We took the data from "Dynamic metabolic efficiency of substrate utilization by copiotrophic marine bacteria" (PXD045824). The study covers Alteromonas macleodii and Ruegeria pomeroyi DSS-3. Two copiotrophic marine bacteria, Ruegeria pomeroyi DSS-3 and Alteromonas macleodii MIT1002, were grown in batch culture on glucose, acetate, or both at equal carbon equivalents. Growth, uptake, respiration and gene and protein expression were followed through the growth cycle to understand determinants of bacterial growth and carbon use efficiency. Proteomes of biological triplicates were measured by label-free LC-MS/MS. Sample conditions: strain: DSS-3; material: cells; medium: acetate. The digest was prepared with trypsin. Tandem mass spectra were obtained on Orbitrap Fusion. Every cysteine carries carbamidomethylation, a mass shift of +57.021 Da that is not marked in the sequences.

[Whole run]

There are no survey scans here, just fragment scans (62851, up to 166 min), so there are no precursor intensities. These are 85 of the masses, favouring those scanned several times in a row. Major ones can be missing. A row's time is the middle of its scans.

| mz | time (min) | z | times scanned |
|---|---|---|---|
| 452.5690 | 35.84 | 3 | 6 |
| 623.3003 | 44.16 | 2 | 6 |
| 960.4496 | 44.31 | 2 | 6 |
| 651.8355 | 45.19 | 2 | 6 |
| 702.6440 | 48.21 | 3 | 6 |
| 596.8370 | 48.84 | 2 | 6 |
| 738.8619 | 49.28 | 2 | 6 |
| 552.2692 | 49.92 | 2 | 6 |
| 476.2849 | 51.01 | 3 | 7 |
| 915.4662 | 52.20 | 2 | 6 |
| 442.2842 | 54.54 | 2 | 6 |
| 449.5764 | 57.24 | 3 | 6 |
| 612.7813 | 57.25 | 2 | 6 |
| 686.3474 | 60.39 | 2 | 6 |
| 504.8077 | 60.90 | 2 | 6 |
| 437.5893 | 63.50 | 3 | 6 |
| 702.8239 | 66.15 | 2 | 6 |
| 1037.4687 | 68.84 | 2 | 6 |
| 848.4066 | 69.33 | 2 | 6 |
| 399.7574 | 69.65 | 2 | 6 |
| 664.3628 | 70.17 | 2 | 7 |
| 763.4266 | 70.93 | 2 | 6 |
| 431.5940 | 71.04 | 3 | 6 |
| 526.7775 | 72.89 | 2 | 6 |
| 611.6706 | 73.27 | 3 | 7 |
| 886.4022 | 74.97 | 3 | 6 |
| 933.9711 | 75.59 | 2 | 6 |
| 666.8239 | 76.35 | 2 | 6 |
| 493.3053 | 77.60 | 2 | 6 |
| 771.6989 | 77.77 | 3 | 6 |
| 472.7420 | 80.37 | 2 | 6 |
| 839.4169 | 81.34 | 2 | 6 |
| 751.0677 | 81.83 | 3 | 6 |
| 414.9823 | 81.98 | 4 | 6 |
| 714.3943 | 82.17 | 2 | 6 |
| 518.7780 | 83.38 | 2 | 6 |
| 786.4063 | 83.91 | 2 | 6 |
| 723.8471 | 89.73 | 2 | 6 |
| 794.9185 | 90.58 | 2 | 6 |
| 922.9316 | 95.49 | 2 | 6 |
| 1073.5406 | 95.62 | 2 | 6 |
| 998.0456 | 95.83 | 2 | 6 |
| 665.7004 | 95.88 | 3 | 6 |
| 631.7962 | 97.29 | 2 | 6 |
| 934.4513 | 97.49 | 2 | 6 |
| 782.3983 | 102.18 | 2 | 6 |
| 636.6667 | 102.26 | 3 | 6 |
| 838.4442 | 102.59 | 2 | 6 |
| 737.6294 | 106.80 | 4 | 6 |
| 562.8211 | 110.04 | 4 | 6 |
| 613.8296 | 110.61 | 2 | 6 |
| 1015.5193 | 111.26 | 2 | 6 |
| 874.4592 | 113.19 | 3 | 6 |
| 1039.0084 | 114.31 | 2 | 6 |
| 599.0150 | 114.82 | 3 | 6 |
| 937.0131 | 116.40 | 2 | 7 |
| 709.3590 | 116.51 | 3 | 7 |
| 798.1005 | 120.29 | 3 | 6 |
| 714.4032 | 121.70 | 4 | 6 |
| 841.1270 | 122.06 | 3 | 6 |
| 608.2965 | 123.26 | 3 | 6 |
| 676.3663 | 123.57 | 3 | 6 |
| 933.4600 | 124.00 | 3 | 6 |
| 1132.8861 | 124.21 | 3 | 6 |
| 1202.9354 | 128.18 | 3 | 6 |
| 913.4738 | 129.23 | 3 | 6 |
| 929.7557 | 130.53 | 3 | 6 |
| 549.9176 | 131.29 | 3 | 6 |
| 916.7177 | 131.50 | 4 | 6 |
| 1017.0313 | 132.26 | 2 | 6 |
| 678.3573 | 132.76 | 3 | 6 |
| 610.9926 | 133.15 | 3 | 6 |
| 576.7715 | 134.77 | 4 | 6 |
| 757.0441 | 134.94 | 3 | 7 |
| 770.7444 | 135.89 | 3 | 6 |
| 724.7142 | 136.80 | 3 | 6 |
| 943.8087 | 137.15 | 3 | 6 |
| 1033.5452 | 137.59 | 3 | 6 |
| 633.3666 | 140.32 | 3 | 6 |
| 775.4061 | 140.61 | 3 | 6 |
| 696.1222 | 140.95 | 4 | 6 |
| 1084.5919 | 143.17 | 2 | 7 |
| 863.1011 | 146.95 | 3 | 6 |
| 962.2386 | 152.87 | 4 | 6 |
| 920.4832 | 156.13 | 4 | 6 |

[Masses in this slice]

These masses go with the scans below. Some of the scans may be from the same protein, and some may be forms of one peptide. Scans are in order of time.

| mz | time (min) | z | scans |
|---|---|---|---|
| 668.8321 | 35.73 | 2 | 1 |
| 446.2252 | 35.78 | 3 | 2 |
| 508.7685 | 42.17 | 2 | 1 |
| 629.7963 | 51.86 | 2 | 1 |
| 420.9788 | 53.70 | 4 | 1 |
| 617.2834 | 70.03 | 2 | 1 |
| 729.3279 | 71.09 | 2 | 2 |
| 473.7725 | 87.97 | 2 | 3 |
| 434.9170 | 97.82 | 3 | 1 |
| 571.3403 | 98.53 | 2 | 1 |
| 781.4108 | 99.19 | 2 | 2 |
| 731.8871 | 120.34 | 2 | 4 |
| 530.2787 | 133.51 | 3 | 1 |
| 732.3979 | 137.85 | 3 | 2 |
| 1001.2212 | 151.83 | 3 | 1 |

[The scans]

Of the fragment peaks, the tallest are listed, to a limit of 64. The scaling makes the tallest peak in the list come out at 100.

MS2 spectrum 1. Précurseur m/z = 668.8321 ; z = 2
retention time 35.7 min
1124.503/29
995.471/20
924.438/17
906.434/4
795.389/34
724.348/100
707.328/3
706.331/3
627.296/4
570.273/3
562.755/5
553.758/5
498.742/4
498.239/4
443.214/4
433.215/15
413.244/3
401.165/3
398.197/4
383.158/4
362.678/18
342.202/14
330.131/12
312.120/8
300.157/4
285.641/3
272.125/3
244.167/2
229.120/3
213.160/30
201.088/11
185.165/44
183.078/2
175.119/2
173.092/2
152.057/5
ID: LVEAEAPGHGGSGR
Reliability: near certain, 99%
Other candidates: -
From: FAD dependent oxidoreductase domain-containing protein (SPO0587, Q5LVV8)
What each peak is:
internal-EA-CO	173.092
y1	175.119
internal-EA-H2O	183.078
a2	185.165
internal-EA	201.088
b2	213.160
internal-VE	229.120
internal-AEA	272.125
internal-VEA	300.157
internal-EAE-H2O	312.120
internal-EAE	330.131
b3	342.202
y8^2+	362.678
y9^2+	398.197
internal-EAEA	401.165
b4	413.244
y5	433.215
y11^2+	498.239
y11^2+ isotope	498.742
y12-H2O^2+	553.758
y12^2+	562.755
y6	570.273
y7	627.296
y8-H2O	706.331
y8-NH3	707.328
y8	724.348
y9	795.389
y10	924.438
y11	995.471
y12	1124.503

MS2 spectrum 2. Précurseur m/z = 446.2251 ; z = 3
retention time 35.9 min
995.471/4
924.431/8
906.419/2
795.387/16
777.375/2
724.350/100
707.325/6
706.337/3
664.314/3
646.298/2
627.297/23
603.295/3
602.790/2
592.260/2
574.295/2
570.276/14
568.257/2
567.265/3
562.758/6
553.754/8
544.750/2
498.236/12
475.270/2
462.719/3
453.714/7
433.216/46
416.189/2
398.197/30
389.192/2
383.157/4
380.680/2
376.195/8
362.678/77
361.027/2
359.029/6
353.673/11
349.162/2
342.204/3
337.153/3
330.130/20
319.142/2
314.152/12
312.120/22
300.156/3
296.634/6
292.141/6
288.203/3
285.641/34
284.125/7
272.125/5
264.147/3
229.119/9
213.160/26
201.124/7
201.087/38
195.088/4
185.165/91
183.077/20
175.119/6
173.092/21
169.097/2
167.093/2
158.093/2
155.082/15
The same neutral mass as scan 1, in a different charge state and at about the same time. The peaks in common include that scan's y8, y8^2+, y9, y9^2+, y10, y11, y11^2+ and y12^2+.
ID: LVEAEAPGHGGSGR
Reliability: near certain, 99%
Other candidates: -
From: FAD dependent oxidoreductase domain-containing protein (SPO0587, Q5LVV8)
What each peak is:
internal-PG	155.082
y1-NH3	158.093
internal-GH-CO	167.093
internal-AP	169.097
internal-EA-CO	173.092
y1	175.119
internal-EA-H2O	183.077
a2	185.165
internal-GH	195.088
internal-EA	201.087
internal-VE-CO	201.124
b2	213.160
internal-VE	229.119
internal-AEA	272.125
y6^2+	285.641
internal-PGH	292.141
internal-VEA	300.156
internal-EAE-H2O	312.120
y7^2+	314.152
internal-EAE	330.130
b3	342.204
internal-PGHG	349.162
y8-H2O^2+	353.673
y8^2+	362.678
y4	376.195
y9-H2O^2+	389.192
y9^2+	398.197
y5-NH3	416.189
y5	433.216
y10-H2O^2+	453.714
y10^2+	462.719
y11^2+	498.236
y12-H2O^2+	553.754
y12^2+	562.758
y6	570.276
y7	627.297
y8-H2O	706.337
y8-NH3	707.325
y8	724.350
y9-H2O	777.375
y9	795.387
y10-H2O	906.419
y10	924.431
y11	995.471

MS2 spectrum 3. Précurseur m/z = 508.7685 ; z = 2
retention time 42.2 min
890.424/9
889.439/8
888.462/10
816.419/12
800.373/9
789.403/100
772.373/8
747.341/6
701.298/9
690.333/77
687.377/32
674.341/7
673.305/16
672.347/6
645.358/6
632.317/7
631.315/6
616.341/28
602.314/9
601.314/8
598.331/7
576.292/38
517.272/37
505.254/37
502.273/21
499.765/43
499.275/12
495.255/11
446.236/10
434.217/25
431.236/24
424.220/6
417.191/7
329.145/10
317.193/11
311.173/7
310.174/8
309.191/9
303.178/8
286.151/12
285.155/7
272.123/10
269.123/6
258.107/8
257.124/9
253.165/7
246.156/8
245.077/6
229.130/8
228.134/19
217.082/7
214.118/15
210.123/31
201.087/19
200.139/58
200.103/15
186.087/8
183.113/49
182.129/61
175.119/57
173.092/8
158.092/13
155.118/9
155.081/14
ID: QVVNAAMQR
Reliability: near certain, 99%
Other candidates: -
From: Choline sulfatase (betC-2, Q5LRB5)
What each peak is:
y1-NH3	158.092
y1	175.119
internal-NA	186.087
a2	200.139
b2-H2O	210.123
internal-VN	214.118
b2	228.134
internal-NAA	257.124
internal-VNA	285.155
y2-NH3	286.151
y2	303.178
b3-H2O	309.191
b3-NH3	310.174
y3-NH3	417.191
b4-NH3	424.220
y3	434.217
b5-NH3	495.255
prec-H2O^2+	499.765
y4	505.254
y5	576.292
y6-NH3	673.305
y6	690.333
y7-NH3	772.373
y7	789.403
y8	888.462
Probably co-isolated: AGAEAVAEAAR, charge 2, m/z 508.26; its peaks: b3 200.103, y2 246.156, y3 317.193, b4 329.145, y4 446.236, y5 517.272, y6 616.341, y7 687.377, y8 816.419

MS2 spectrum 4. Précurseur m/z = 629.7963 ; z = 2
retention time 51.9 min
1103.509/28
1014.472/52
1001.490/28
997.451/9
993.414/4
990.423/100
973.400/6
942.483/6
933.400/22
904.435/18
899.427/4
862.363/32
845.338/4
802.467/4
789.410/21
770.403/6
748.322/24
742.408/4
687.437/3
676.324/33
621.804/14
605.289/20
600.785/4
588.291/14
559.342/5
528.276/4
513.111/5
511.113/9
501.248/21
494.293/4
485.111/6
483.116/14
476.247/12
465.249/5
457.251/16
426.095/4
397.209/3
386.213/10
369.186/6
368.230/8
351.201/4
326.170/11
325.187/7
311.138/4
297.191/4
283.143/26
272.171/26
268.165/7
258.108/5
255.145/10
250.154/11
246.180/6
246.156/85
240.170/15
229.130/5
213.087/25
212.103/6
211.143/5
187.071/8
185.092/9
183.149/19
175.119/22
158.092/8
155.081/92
ID: AGEPDLAETEAR
Reliability: near certain, 99%
Other candidates: -
From: Choline sulfatase (betC-2, Q5LRB5)
What each peak is:
y1-NH3	158.092
y1	175.119
y2-NH3	229.130
y2	246.156
b3	258.108
internal-PDL	326.170
internal-PDLA	397.209
y4	476.247
y9^2+	501.248
y5	605.289
y6	676.324
y7	789.410
y8	904.435
y9	1001.490
Probably co-isolated: GPIGANCMANPR, charge 2, m/z 629.29; its peaks: b2 155.081, b3 268.165, y2 272.171, b4 325.187, y3 386.213, y4 457.251, y5 588.291, y6 748.322, y7 862.363, y8 933.400, y9 990.423, y10 1103.509

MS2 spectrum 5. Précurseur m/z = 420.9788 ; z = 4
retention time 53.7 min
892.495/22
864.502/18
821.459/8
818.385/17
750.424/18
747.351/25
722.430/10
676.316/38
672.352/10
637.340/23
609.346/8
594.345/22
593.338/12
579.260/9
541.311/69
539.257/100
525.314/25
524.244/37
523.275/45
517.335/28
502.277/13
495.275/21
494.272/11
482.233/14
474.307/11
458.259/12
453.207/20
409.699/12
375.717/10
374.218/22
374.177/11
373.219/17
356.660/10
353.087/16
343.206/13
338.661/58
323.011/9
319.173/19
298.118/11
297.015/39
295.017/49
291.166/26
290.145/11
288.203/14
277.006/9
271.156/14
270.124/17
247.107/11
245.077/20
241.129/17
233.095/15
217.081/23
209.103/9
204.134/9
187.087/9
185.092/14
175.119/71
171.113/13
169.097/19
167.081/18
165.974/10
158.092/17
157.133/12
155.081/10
ID: ITRPGPGALAAHGYSGR
Reliability: near certain, 99%
Other candidates: -
From: FAD dependent oxidoreductase domain-containing protein (SPO0587, Q5LVV8)
What each peak is:
y1-NH3	158.092
y1	175.119
y3	319.173
y6^2+	338.661
y7^2+	374.177
b8^2+	375.717
y8^2+	409.699
y4	482.233
y16^3+	523.275
b5	525.314
y5	539.257
y6	676.316
a8	722.430
y7	747.351
b8	750.424
y8	818.385

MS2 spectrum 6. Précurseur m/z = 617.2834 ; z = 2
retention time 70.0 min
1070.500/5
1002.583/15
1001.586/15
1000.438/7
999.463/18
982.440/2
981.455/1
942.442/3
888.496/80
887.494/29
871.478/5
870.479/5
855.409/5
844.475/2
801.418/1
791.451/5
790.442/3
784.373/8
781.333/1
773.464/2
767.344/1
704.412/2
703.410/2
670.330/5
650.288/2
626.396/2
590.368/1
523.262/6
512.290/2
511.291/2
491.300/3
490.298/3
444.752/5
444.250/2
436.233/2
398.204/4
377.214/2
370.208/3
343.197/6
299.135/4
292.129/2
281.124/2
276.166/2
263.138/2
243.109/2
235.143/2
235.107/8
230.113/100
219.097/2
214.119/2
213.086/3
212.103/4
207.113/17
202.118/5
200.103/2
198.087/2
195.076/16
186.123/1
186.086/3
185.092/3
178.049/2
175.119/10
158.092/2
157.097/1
ID: YAGSANFSNFR
Reliability: near certain, 99%
Other candidates: -
From: Lipoprotein (SPO1274, Q5LTY6)
What each peak is:
y1-NH3	158.092
y1	175.119
a2	207.113
b2	235.107
b3	292.129
y3	436.233
y4	523.262
y5	670.330
y6-NH3	767.344
y6	784.373
y7	855.409
y8	942.442
y9-H2O	981.455
y9-NH3	982.440
y9	999.463
y10	1070.500

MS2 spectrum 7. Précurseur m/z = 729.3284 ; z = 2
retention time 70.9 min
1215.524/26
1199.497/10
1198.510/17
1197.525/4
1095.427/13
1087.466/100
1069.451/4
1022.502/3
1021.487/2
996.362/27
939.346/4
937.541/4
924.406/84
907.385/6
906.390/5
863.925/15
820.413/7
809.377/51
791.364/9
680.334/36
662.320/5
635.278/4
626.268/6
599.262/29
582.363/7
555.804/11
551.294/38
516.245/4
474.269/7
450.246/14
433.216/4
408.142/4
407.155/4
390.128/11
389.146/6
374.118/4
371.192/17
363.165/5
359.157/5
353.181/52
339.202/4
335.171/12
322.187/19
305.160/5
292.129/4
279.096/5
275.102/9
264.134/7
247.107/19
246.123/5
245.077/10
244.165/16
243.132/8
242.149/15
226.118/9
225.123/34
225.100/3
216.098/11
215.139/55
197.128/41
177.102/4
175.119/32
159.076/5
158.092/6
ID: ELQYDEETQFR
Reliability: near certain, 99%
Other candidates: -
From: Choline sulfatase (betC-2, Q5LRB5)
What each peak is:
y1-NH3	158.092
y1	175.119
a2	215.139
b2-H2O	225.123
internal-LQ	242.149
b2	243.132
internal-DE	245.077
internal-QY-CO	264.134
internal-YD	279.096
internal-QY	292.129
y2-NH3	305.160
y2	322.187
b3-H2O	353.181
internal-ETQ	359.157
b3	371.192
internal-DEE	374.118
internal-YDE-H2O	390.128
internal-QYD	407.155
internal-YDE	408.142
y3-NH3	433.216
y3	450.246
b4-H2O	516.245
y4	551.294
y9-H2O^2+	599.262
y5-H2O	662.320
y5	680.334
y6-H2O	791.364
y6	809.377
y7-H2O	906.390
y7	924.406
y8-H2O	1069.451
y8	1087.466
y9-H2O	1197.525
y9	1215.524

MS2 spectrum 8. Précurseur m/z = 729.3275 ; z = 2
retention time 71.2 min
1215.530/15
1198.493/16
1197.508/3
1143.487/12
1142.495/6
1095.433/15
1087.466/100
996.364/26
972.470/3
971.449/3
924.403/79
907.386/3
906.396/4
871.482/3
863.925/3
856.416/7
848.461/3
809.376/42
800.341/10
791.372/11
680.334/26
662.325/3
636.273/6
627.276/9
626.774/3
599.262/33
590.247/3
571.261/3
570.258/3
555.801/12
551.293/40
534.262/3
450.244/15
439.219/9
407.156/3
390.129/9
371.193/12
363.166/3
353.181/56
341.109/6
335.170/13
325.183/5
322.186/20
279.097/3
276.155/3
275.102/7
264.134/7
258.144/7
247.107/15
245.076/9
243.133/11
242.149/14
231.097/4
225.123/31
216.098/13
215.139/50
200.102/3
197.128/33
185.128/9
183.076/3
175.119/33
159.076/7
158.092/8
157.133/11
Same precursor as scan 7 and at about the same time. Recurring here: scan 7's y2, y3, y4, y5, y6, y7, y8 and y9.
ID: ELQYDEETQFR
Reliability: near certain, 99%
Other candidates: -
From: Choline sulfatase (betC-2, Q5LRB5)
What each peak is:
y1-NH3	158.092
y1	175.119
a2	215.139
b2-H2O	225.123
internal-ET	231.097
internal-LQ	242.149
b2	243.133
internal-DE	245.076
internal-YD	279.097
y2	322.186
b3-H2O	353.181
b3	371.193
internal-QYD	407.156
y3	450.244
y4	551.293
y9-H2O^2+	599.262
y5-H2O	662.325
y5	680.334
y6-H2O	791.372
y6	809.376
y7-H2O	906.396
y7	924.403
y8	1087.466
y9-H2O	1197.508
y9-NH3	1198.493
y9	1215.530

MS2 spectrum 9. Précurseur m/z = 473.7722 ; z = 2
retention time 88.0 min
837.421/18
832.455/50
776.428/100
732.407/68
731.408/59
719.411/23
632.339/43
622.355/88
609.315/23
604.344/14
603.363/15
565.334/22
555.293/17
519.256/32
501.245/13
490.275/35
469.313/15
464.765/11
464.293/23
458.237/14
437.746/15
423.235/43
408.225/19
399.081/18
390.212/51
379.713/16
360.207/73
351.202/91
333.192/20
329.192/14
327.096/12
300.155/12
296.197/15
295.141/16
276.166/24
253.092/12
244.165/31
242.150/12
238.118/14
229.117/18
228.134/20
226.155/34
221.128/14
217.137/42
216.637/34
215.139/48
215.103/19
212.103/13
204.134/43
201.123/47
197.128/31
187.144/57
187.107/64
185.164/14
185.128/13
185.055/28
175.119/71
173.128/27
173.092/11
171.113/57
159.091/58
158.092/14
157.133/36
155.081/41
ID: GIGPGTLFGK
Reliability: near certain, 99%
Other candidates: -
From: FAD dependent oxidoreductase domain-containing protein (SPO0587, Q5LVV8)
What each peak is:
b2	171.113
y2-NH3	187.107
y2	204.134
internal-GPG	212.103
b3	228.134
y3-H2O	333.192
y3	351.202
y7^2+	360.207
y8-H2O^2+	379.713
prec-H2O^2+	464.765
y5	565.334
y6-H2O	604.344
y6	622.355
y7	719.411
y8	776.428

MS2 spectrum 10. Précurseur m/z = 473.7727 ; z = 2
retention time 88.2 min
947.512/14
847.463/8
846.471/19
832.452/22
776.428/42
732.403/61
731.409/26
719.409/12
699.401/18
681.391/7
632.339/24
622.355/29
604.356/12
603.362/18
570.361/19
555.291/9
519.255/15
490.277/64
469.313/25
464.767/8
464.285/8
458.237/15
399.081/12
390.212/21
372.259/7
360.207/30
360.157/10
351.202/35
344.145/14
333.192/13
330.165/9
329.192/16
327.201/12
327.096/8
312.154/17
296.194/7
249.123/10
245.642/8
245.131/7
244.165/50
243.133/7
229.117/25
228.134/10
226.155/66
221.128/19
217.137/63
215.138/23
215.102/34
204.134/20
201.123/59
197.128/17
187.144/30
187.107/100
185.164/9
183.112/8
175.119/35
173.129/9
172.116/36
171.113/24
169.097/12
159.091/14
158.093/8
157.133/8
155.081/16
The same precursor as scan 9 and at about the same time. Recurring here: scan 9's b2, b3, y2, y3, y6, y7, y7^2+ and y8.
ID: GIGPGTLFGK
Reliability: near certain, 99%
Other candidates: -
From: FAD dependent oxidoreductase domain-containing protein (SPO0587, Q5LVV8)
What each peak is:
b2	171.113
y2-NH3	187.107
y2	204.134
b3	228.134
y3-H2O	333.192
y3	351.202
y7^2+	360.207
y4	464.285
prec-H2O^2+	464.767
y6	622.355
y7	719.409
y8	776.428
Probably co-isolated: DVELPAFR, charge 2, m/z 473.75; its peaks: y1 175.119, b2 215.102, b3 344.145, y4 490.277, y5 603.362, y6 732.403

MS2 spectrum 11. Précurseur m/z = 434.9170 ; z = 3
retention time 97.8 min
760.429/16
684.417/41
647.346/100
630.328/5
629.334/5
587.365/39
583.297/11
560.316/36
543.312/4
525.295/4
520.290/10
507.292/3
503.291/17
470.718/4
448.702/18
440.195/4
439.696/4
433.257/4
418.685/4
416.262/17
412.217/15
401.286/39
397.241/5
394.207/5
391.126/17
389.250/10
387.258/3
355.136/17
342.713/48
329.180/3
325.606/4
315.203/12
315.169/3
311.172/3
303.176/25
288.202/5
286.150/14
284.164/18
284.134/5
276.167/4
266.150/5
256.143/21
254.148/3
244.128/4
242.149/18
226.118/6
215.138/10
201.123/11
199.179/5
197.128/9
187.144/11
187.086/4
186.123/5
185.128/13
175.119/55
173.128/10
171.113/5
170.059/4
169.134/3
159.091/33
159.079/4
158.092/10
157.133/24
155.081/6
ID: GAISTLISGSLQR
Reliability: near certain, 99%
Other candidates: -
From: Lipoprotein (SPO1274, Q5LTY6)
What each peak is:
y1-NH3	158.092
y1	175.119
b3	242.149
y2-NH3	286.150
y2	303.176
b4-H2O	311.172
y6-H2O^2+	315.169
b4	329.180
b5-H2O	412.217
y3	416.262
y4	503.291
b6-H2O	525.295
b6	543.312
y5	560.316
y6-H2O	629.334
y6	647.346
y7	760.429

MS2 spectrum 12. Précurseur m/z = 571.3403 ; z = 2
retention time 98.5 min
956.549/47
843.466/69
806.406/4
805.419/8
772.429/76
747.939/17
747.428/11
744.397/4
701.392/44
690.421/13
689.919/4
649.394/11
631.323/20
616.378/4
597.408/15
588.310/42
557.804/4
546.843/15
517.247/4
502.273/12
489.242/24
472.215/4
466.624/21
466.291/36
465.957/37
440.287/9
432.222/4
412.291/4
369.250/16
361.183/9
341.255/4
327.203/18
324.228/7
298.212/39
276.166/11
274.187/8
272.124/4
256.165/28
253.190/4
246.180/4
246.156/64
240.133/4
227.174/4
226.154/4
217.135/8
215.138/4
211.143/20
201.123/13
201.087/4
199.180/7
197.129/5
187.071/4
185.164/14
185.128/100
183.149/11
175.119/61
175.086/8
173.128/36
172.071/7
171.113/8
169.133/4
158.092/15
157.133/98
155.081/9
ID: AILAALVQDAR selected as M+1
Reliability: near certain, 99%
Other candidates: -
From: Transcriptional regulator, AsnC family (SPO2624, Q5LQ72)
What each peak is:
a2	157.133
y1-NH3	158.092
y1	175.119
b2	185.128
internal-DA	187.071
internal-IL-CO	199.180
internal-IL	227.174
y2	246.156
internal-LAA	256.165
b3	298.212
a4	341.255
y3	361.183
b4	369.250
a5	412.291
b5	440.287
y4-NH3	472.215
y4	489.242
y5	588.310
y6	701.392
y7	772.429
y8	843.466
y9	956.549

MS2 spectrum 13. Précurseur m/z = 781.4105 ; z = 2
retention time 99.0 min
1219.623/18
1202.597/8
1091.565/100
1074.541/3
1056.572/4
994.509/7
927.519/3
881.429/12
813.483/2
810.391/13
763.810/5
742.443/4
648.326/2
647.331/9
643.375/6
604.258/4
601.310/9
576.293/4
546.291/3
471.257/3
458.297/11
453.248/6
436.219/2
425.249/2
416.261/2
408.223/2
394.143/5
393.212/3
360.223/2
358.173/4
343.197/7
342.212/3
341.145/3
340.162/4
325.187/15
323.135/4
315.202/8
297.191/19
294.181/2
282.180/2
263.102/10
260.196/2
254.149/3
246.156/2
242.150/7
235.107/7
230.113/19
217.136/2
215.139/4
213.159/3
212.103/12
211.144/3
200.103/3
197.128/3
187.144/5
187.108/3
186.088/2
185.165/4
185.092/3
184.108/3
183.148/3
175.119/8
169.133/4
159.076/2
ID: AGTIQPLAYACGLAR
Reliability: near certain, 99%
Other candidates: -
From: FAD dependent oxidoreductase domain-containing protein (SPO0587, Q5LVV8)
What each peak is:
internal-GT	159.076
y1	175.119
internal-PL-CO	183.148
internal-TI-CO	187.144
internal-TI-H2O	197.128
internal-PL	211.144
b3-H2O	212.103
internal-TI	215.139
b3	230.113
internal-AY	235.107
internal-IQ	242.150
y2	246.156
internal-PLA	282.180
a4	315.202
b4-H2O	325.187
y3-NH3	342.212
b4	343.197
y4	416.261
b5-H2O	453.248
b5	471.257
y10^2+	546.291
y5	576.293
y6	647.331
y7	810.391
y8	881.429
y9	994.509
y10-NH3	1074.541
y10	1091.565
y11-NH3	1202.597
y11	1219.623

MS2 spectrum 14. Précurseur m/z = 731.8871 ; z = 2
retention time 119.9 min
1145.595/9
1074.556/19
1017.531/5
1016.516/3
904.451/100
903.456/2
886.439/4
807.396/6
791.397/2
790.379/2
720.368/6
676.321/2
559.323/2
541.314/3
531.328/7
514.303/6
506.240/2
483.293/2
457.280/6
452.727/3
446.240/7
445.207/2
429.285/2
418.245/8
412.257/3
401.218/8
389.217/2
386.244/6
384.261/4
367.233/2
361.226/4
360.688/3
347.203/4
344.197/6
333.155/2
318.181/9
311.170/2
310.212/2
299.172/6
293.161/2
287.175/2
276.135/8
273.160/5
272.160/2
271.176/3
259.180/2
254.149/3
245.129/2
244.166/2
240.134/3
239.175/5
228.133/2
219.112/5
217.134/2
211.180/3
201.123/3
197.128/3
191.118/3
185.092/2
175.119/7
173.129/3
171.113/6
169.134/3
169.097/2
ID: GLFAGLPSPFEATR
Reliability: near certain, 99%
Other candidates: -
From: Anthranilate synthase component II (trpG, Q5LRH9)
What each peak is:
b2	171.113
y1	175.119
internal-PS	185.092
internal-FA-CO	191.118
internal-PF-CO	217.134
internal-FA	219.112
internal-PF	245.129
internal-FAG	276.135
b3	318.181
y3	347.203
a4	361.226
b4	389.217
a5	418.245
internal-PFEA	445.207
b5	446.240
y8^2+	452.727
a6	531.328
b6-H2O	541.314
b6	559.323
y6	720.368
y7-NH3	790.379
y7	807.396
y8-H2O	886.439
y8	904.451
y9	1017.531
y10	1074.556
y11	1145.595

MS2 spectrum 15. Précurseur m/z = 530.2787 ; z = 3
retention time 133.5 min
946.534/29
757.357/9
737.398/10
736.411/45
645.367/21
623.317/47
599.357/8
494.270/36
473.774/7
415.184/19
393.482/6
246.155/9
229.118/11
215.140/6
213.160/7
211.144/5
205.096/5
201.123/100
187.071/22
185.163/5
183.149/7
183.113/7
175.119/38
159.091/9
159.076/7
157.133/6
ID: DIGELDPLLETFAR
Reliability: near certain, 99%
Other candidates: -
From: Transcriptional regulator, AsnC family (SPO2624, Q5LQ72)
What each peak is:
internal-GE-CO	159.076
y1	175.119
internal-PL-CO	183.149
internal-GE	187.071
a2	201.123
internal-PL	211.144
b2	229.118
y2	246.155
b4	415.184
y8^2+	473.774
y4	494.270
y5	623.317
y6	736.411
y13^2+	737.398
y8	946.534

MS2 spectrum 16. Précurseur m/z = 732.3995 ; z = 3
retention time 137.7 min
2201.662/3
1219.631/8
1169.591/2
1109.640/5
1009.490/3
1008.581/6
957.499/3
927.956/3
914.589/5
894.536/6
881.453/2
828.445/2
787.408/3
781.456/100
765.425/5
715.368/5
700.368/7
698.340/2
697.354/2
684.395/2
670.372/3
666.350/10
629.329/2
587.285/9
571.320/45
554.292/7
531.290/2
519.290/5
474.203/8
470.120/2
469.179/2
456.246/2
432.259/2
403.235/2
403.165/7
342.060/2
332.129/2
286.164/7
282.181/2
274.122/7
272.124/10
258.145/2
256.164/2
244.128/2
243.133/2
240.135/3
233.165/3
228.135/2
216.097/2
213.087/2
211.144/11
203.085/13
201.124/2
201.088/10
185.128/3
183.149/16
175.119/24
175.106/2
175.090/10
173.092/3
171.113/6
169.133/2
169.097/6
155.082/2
ID: AMAEALLSGIETNLPIPAIDR
Reliability: very likely, 90%
Other candidates: -
From: FAD dependent oxidoreductase domain-containing protein (SPO0587, Q5LVV8)
What each peak is:
internal-PA	169.097
internal-GI	171.113
internal-AE-CO	173.092
a2	175.090
y1	175.119
internal-LP-CO	183.149
internal-AL	185.128
internal-AE	201.088
internal-LS	201.124
b2	203.085
internal-LP	211.144
internal-TN	216.097
internal-NL	228.135
internal-LSG-H2O	240.135
internal-IE	243.133
internal-LSG	258.145
internal-AEA	272.124
b3	274.122
internal-IPA	282.181
y5^2+	286.164
internal-MAE	332.129
b4	403.165
y3	403.235
b5	474.203
y5-NH3	554.292
y5	571.320
b6	587.285
y6	684.395
b7	700.368
y7	781.456
b8	787.408
y8	894.536
b10	957.499
y9	1008.581
y10	1109.640
b12-H2O	1169.591

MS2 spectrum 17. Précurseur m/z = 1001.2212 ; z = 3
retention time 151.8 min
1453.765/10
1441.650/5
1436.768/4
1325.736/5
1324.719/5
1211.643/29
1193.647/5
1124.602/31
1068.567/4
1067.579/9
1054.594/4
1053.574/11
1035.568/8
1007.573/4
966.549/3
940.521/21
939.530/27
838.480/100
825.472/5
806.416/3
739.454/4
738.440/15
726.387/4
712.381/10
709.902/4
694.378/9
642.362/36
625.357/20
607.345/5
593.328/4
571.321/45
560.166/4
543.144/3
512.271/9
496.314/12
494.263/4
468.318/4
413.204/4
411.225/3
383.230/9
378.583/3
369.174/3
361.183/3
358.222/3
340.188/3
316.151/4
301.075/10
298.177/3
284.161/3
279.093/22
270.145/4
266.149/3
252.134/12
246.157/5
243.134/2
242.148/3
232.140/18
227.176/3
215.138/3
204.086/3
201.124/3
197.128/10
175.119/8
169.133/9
ID: VDTPVSLLDLPATLIELSGQTPVAPLEGR
Reliability: very likely, 95%
Other candidates: -
From: Choline sulfatase (betC-2, Q5LRB5)
What each peak is:
internal-PV-CO	169.133
y1	175.119
internal-PV	197.128
internal-SL	201.124
internal-TL	215.138
internal-LL	227.176
y2	232.140
internal-IE	243.134
internal-PAT-H2O	252.134
internal-PVS-H2O	266.149
internal-PAT	270.145
internal-PVS	284.161
internal-TPV	298.177
b3	316.151
internal-PLE	340.188
y3	361.183
internal-LPAT	383.230
y8-NH3^2+	411.225
b4	413.204
b5-H2O	494.263
internal-PATLI	496.314
b5	512.271
y5	571.321
internal-PVAPLE	607.345
internal-PVSLLD	625.357
y6	642.362
b7-H2O	694.378
b7	712.381
b8	825.472
y8	838.480
y9	939.530
b10-H2O	1035.568
b10	1053.574
y10	1067.579
y11	1124.602
y12-H2O	1193.647
y12	1211.643
y13	1324.719
y14	1453.765

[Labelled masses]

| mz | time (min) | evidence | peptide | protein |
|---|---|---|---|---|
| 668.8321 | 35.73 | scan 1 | LVEAEAPGHGGSGR | FAD dependent oxidoreductase domain-containing protein (Q5LVV8) |
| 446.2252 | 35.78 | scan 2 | LVEAEAPGHGGSGR | FAD dependent oxidoreductase domain-containing protein (Q5LVV8) |
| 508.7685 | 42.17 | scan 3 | QVVNAAMQR | betC-2 |
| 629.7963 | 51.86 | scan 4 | AGEPDLAETEAR | betC-2 |
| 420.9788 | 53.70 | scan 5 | ITRPGPGALAAHGYSGR | FAD dependent oxidoreductase domain-containing protein (Q5LVV8) |
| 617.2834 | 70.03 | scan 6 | YAGSANFSNFR | Lipoprotein (Q5LTY6) |
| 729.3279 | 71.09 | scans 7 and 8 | ELQYDEETQFR | betC-2 |
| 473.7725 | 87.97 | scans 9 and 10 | GIGPGTLFGK | FAD dependent oxidoreductase domain-containing protein (Q5LVV8) |
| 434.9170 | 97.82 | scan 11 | GAISTLISGSLQR | Lipoprotein (Q5LTY6) |
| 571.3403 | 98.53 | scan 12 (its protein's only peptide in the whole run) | AILAALVQDAR selected as M+1 | Transcriptional regulator, AsnC family (Q5LQ72) (rests on one peptide) |
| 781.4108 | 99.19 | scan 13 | AGTIQPLAYACGLAR | FAD dependent oxidoreductase domain-containing protein (Q5LVV8) |
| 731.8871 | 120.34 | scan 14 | GLFAGLPSPFEATR | trpG |
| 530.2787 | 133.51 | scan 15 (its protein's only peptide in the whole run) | DIGELDPLLETFAR | Transcriptional regulator, AsnC family (Q5LQ72) (rests on one peptide) |
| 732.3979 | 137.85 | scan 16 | AMAEALLSGIETNLPIPAIDR | FAD dependent oxidoreductase domain-containing protein (Q5LVV8) |
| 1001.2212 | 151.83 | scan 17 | VDTPVSLLDLPATLIELSGQTPVAPLEGR | betC-2 |

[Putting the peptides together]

- Scans 1, 2, 5, 9, 10, 13 and 16: 5 peptides of FAD dependent oxidoreductase domain-containing protein (SPO0587, Q5LVV8). These scans cover residues 55-68, 178-192 and 349-396 of its 425 residues.
- Scans 3, 4, 7, 8 and 17: 4 peptides of Choline sulfatase (betC-2, Q5LRB5). These scans cover residues 173-183, 341-369, 432-443 and 470-478 of its 498 residues.
- Scans 6 and 11: 2 peptides of Lipoprotein (SPO1274, Q5LTY6). These scans cover residues 104-114 and 282-294 of its 297 residues.
- Scans 12 and 15: 2 peptides of Transcriptional regulator, AsnC family (SPO2624, Q5LQ72). These scans cover residues 15-25 and 117-130 of its 151 residues.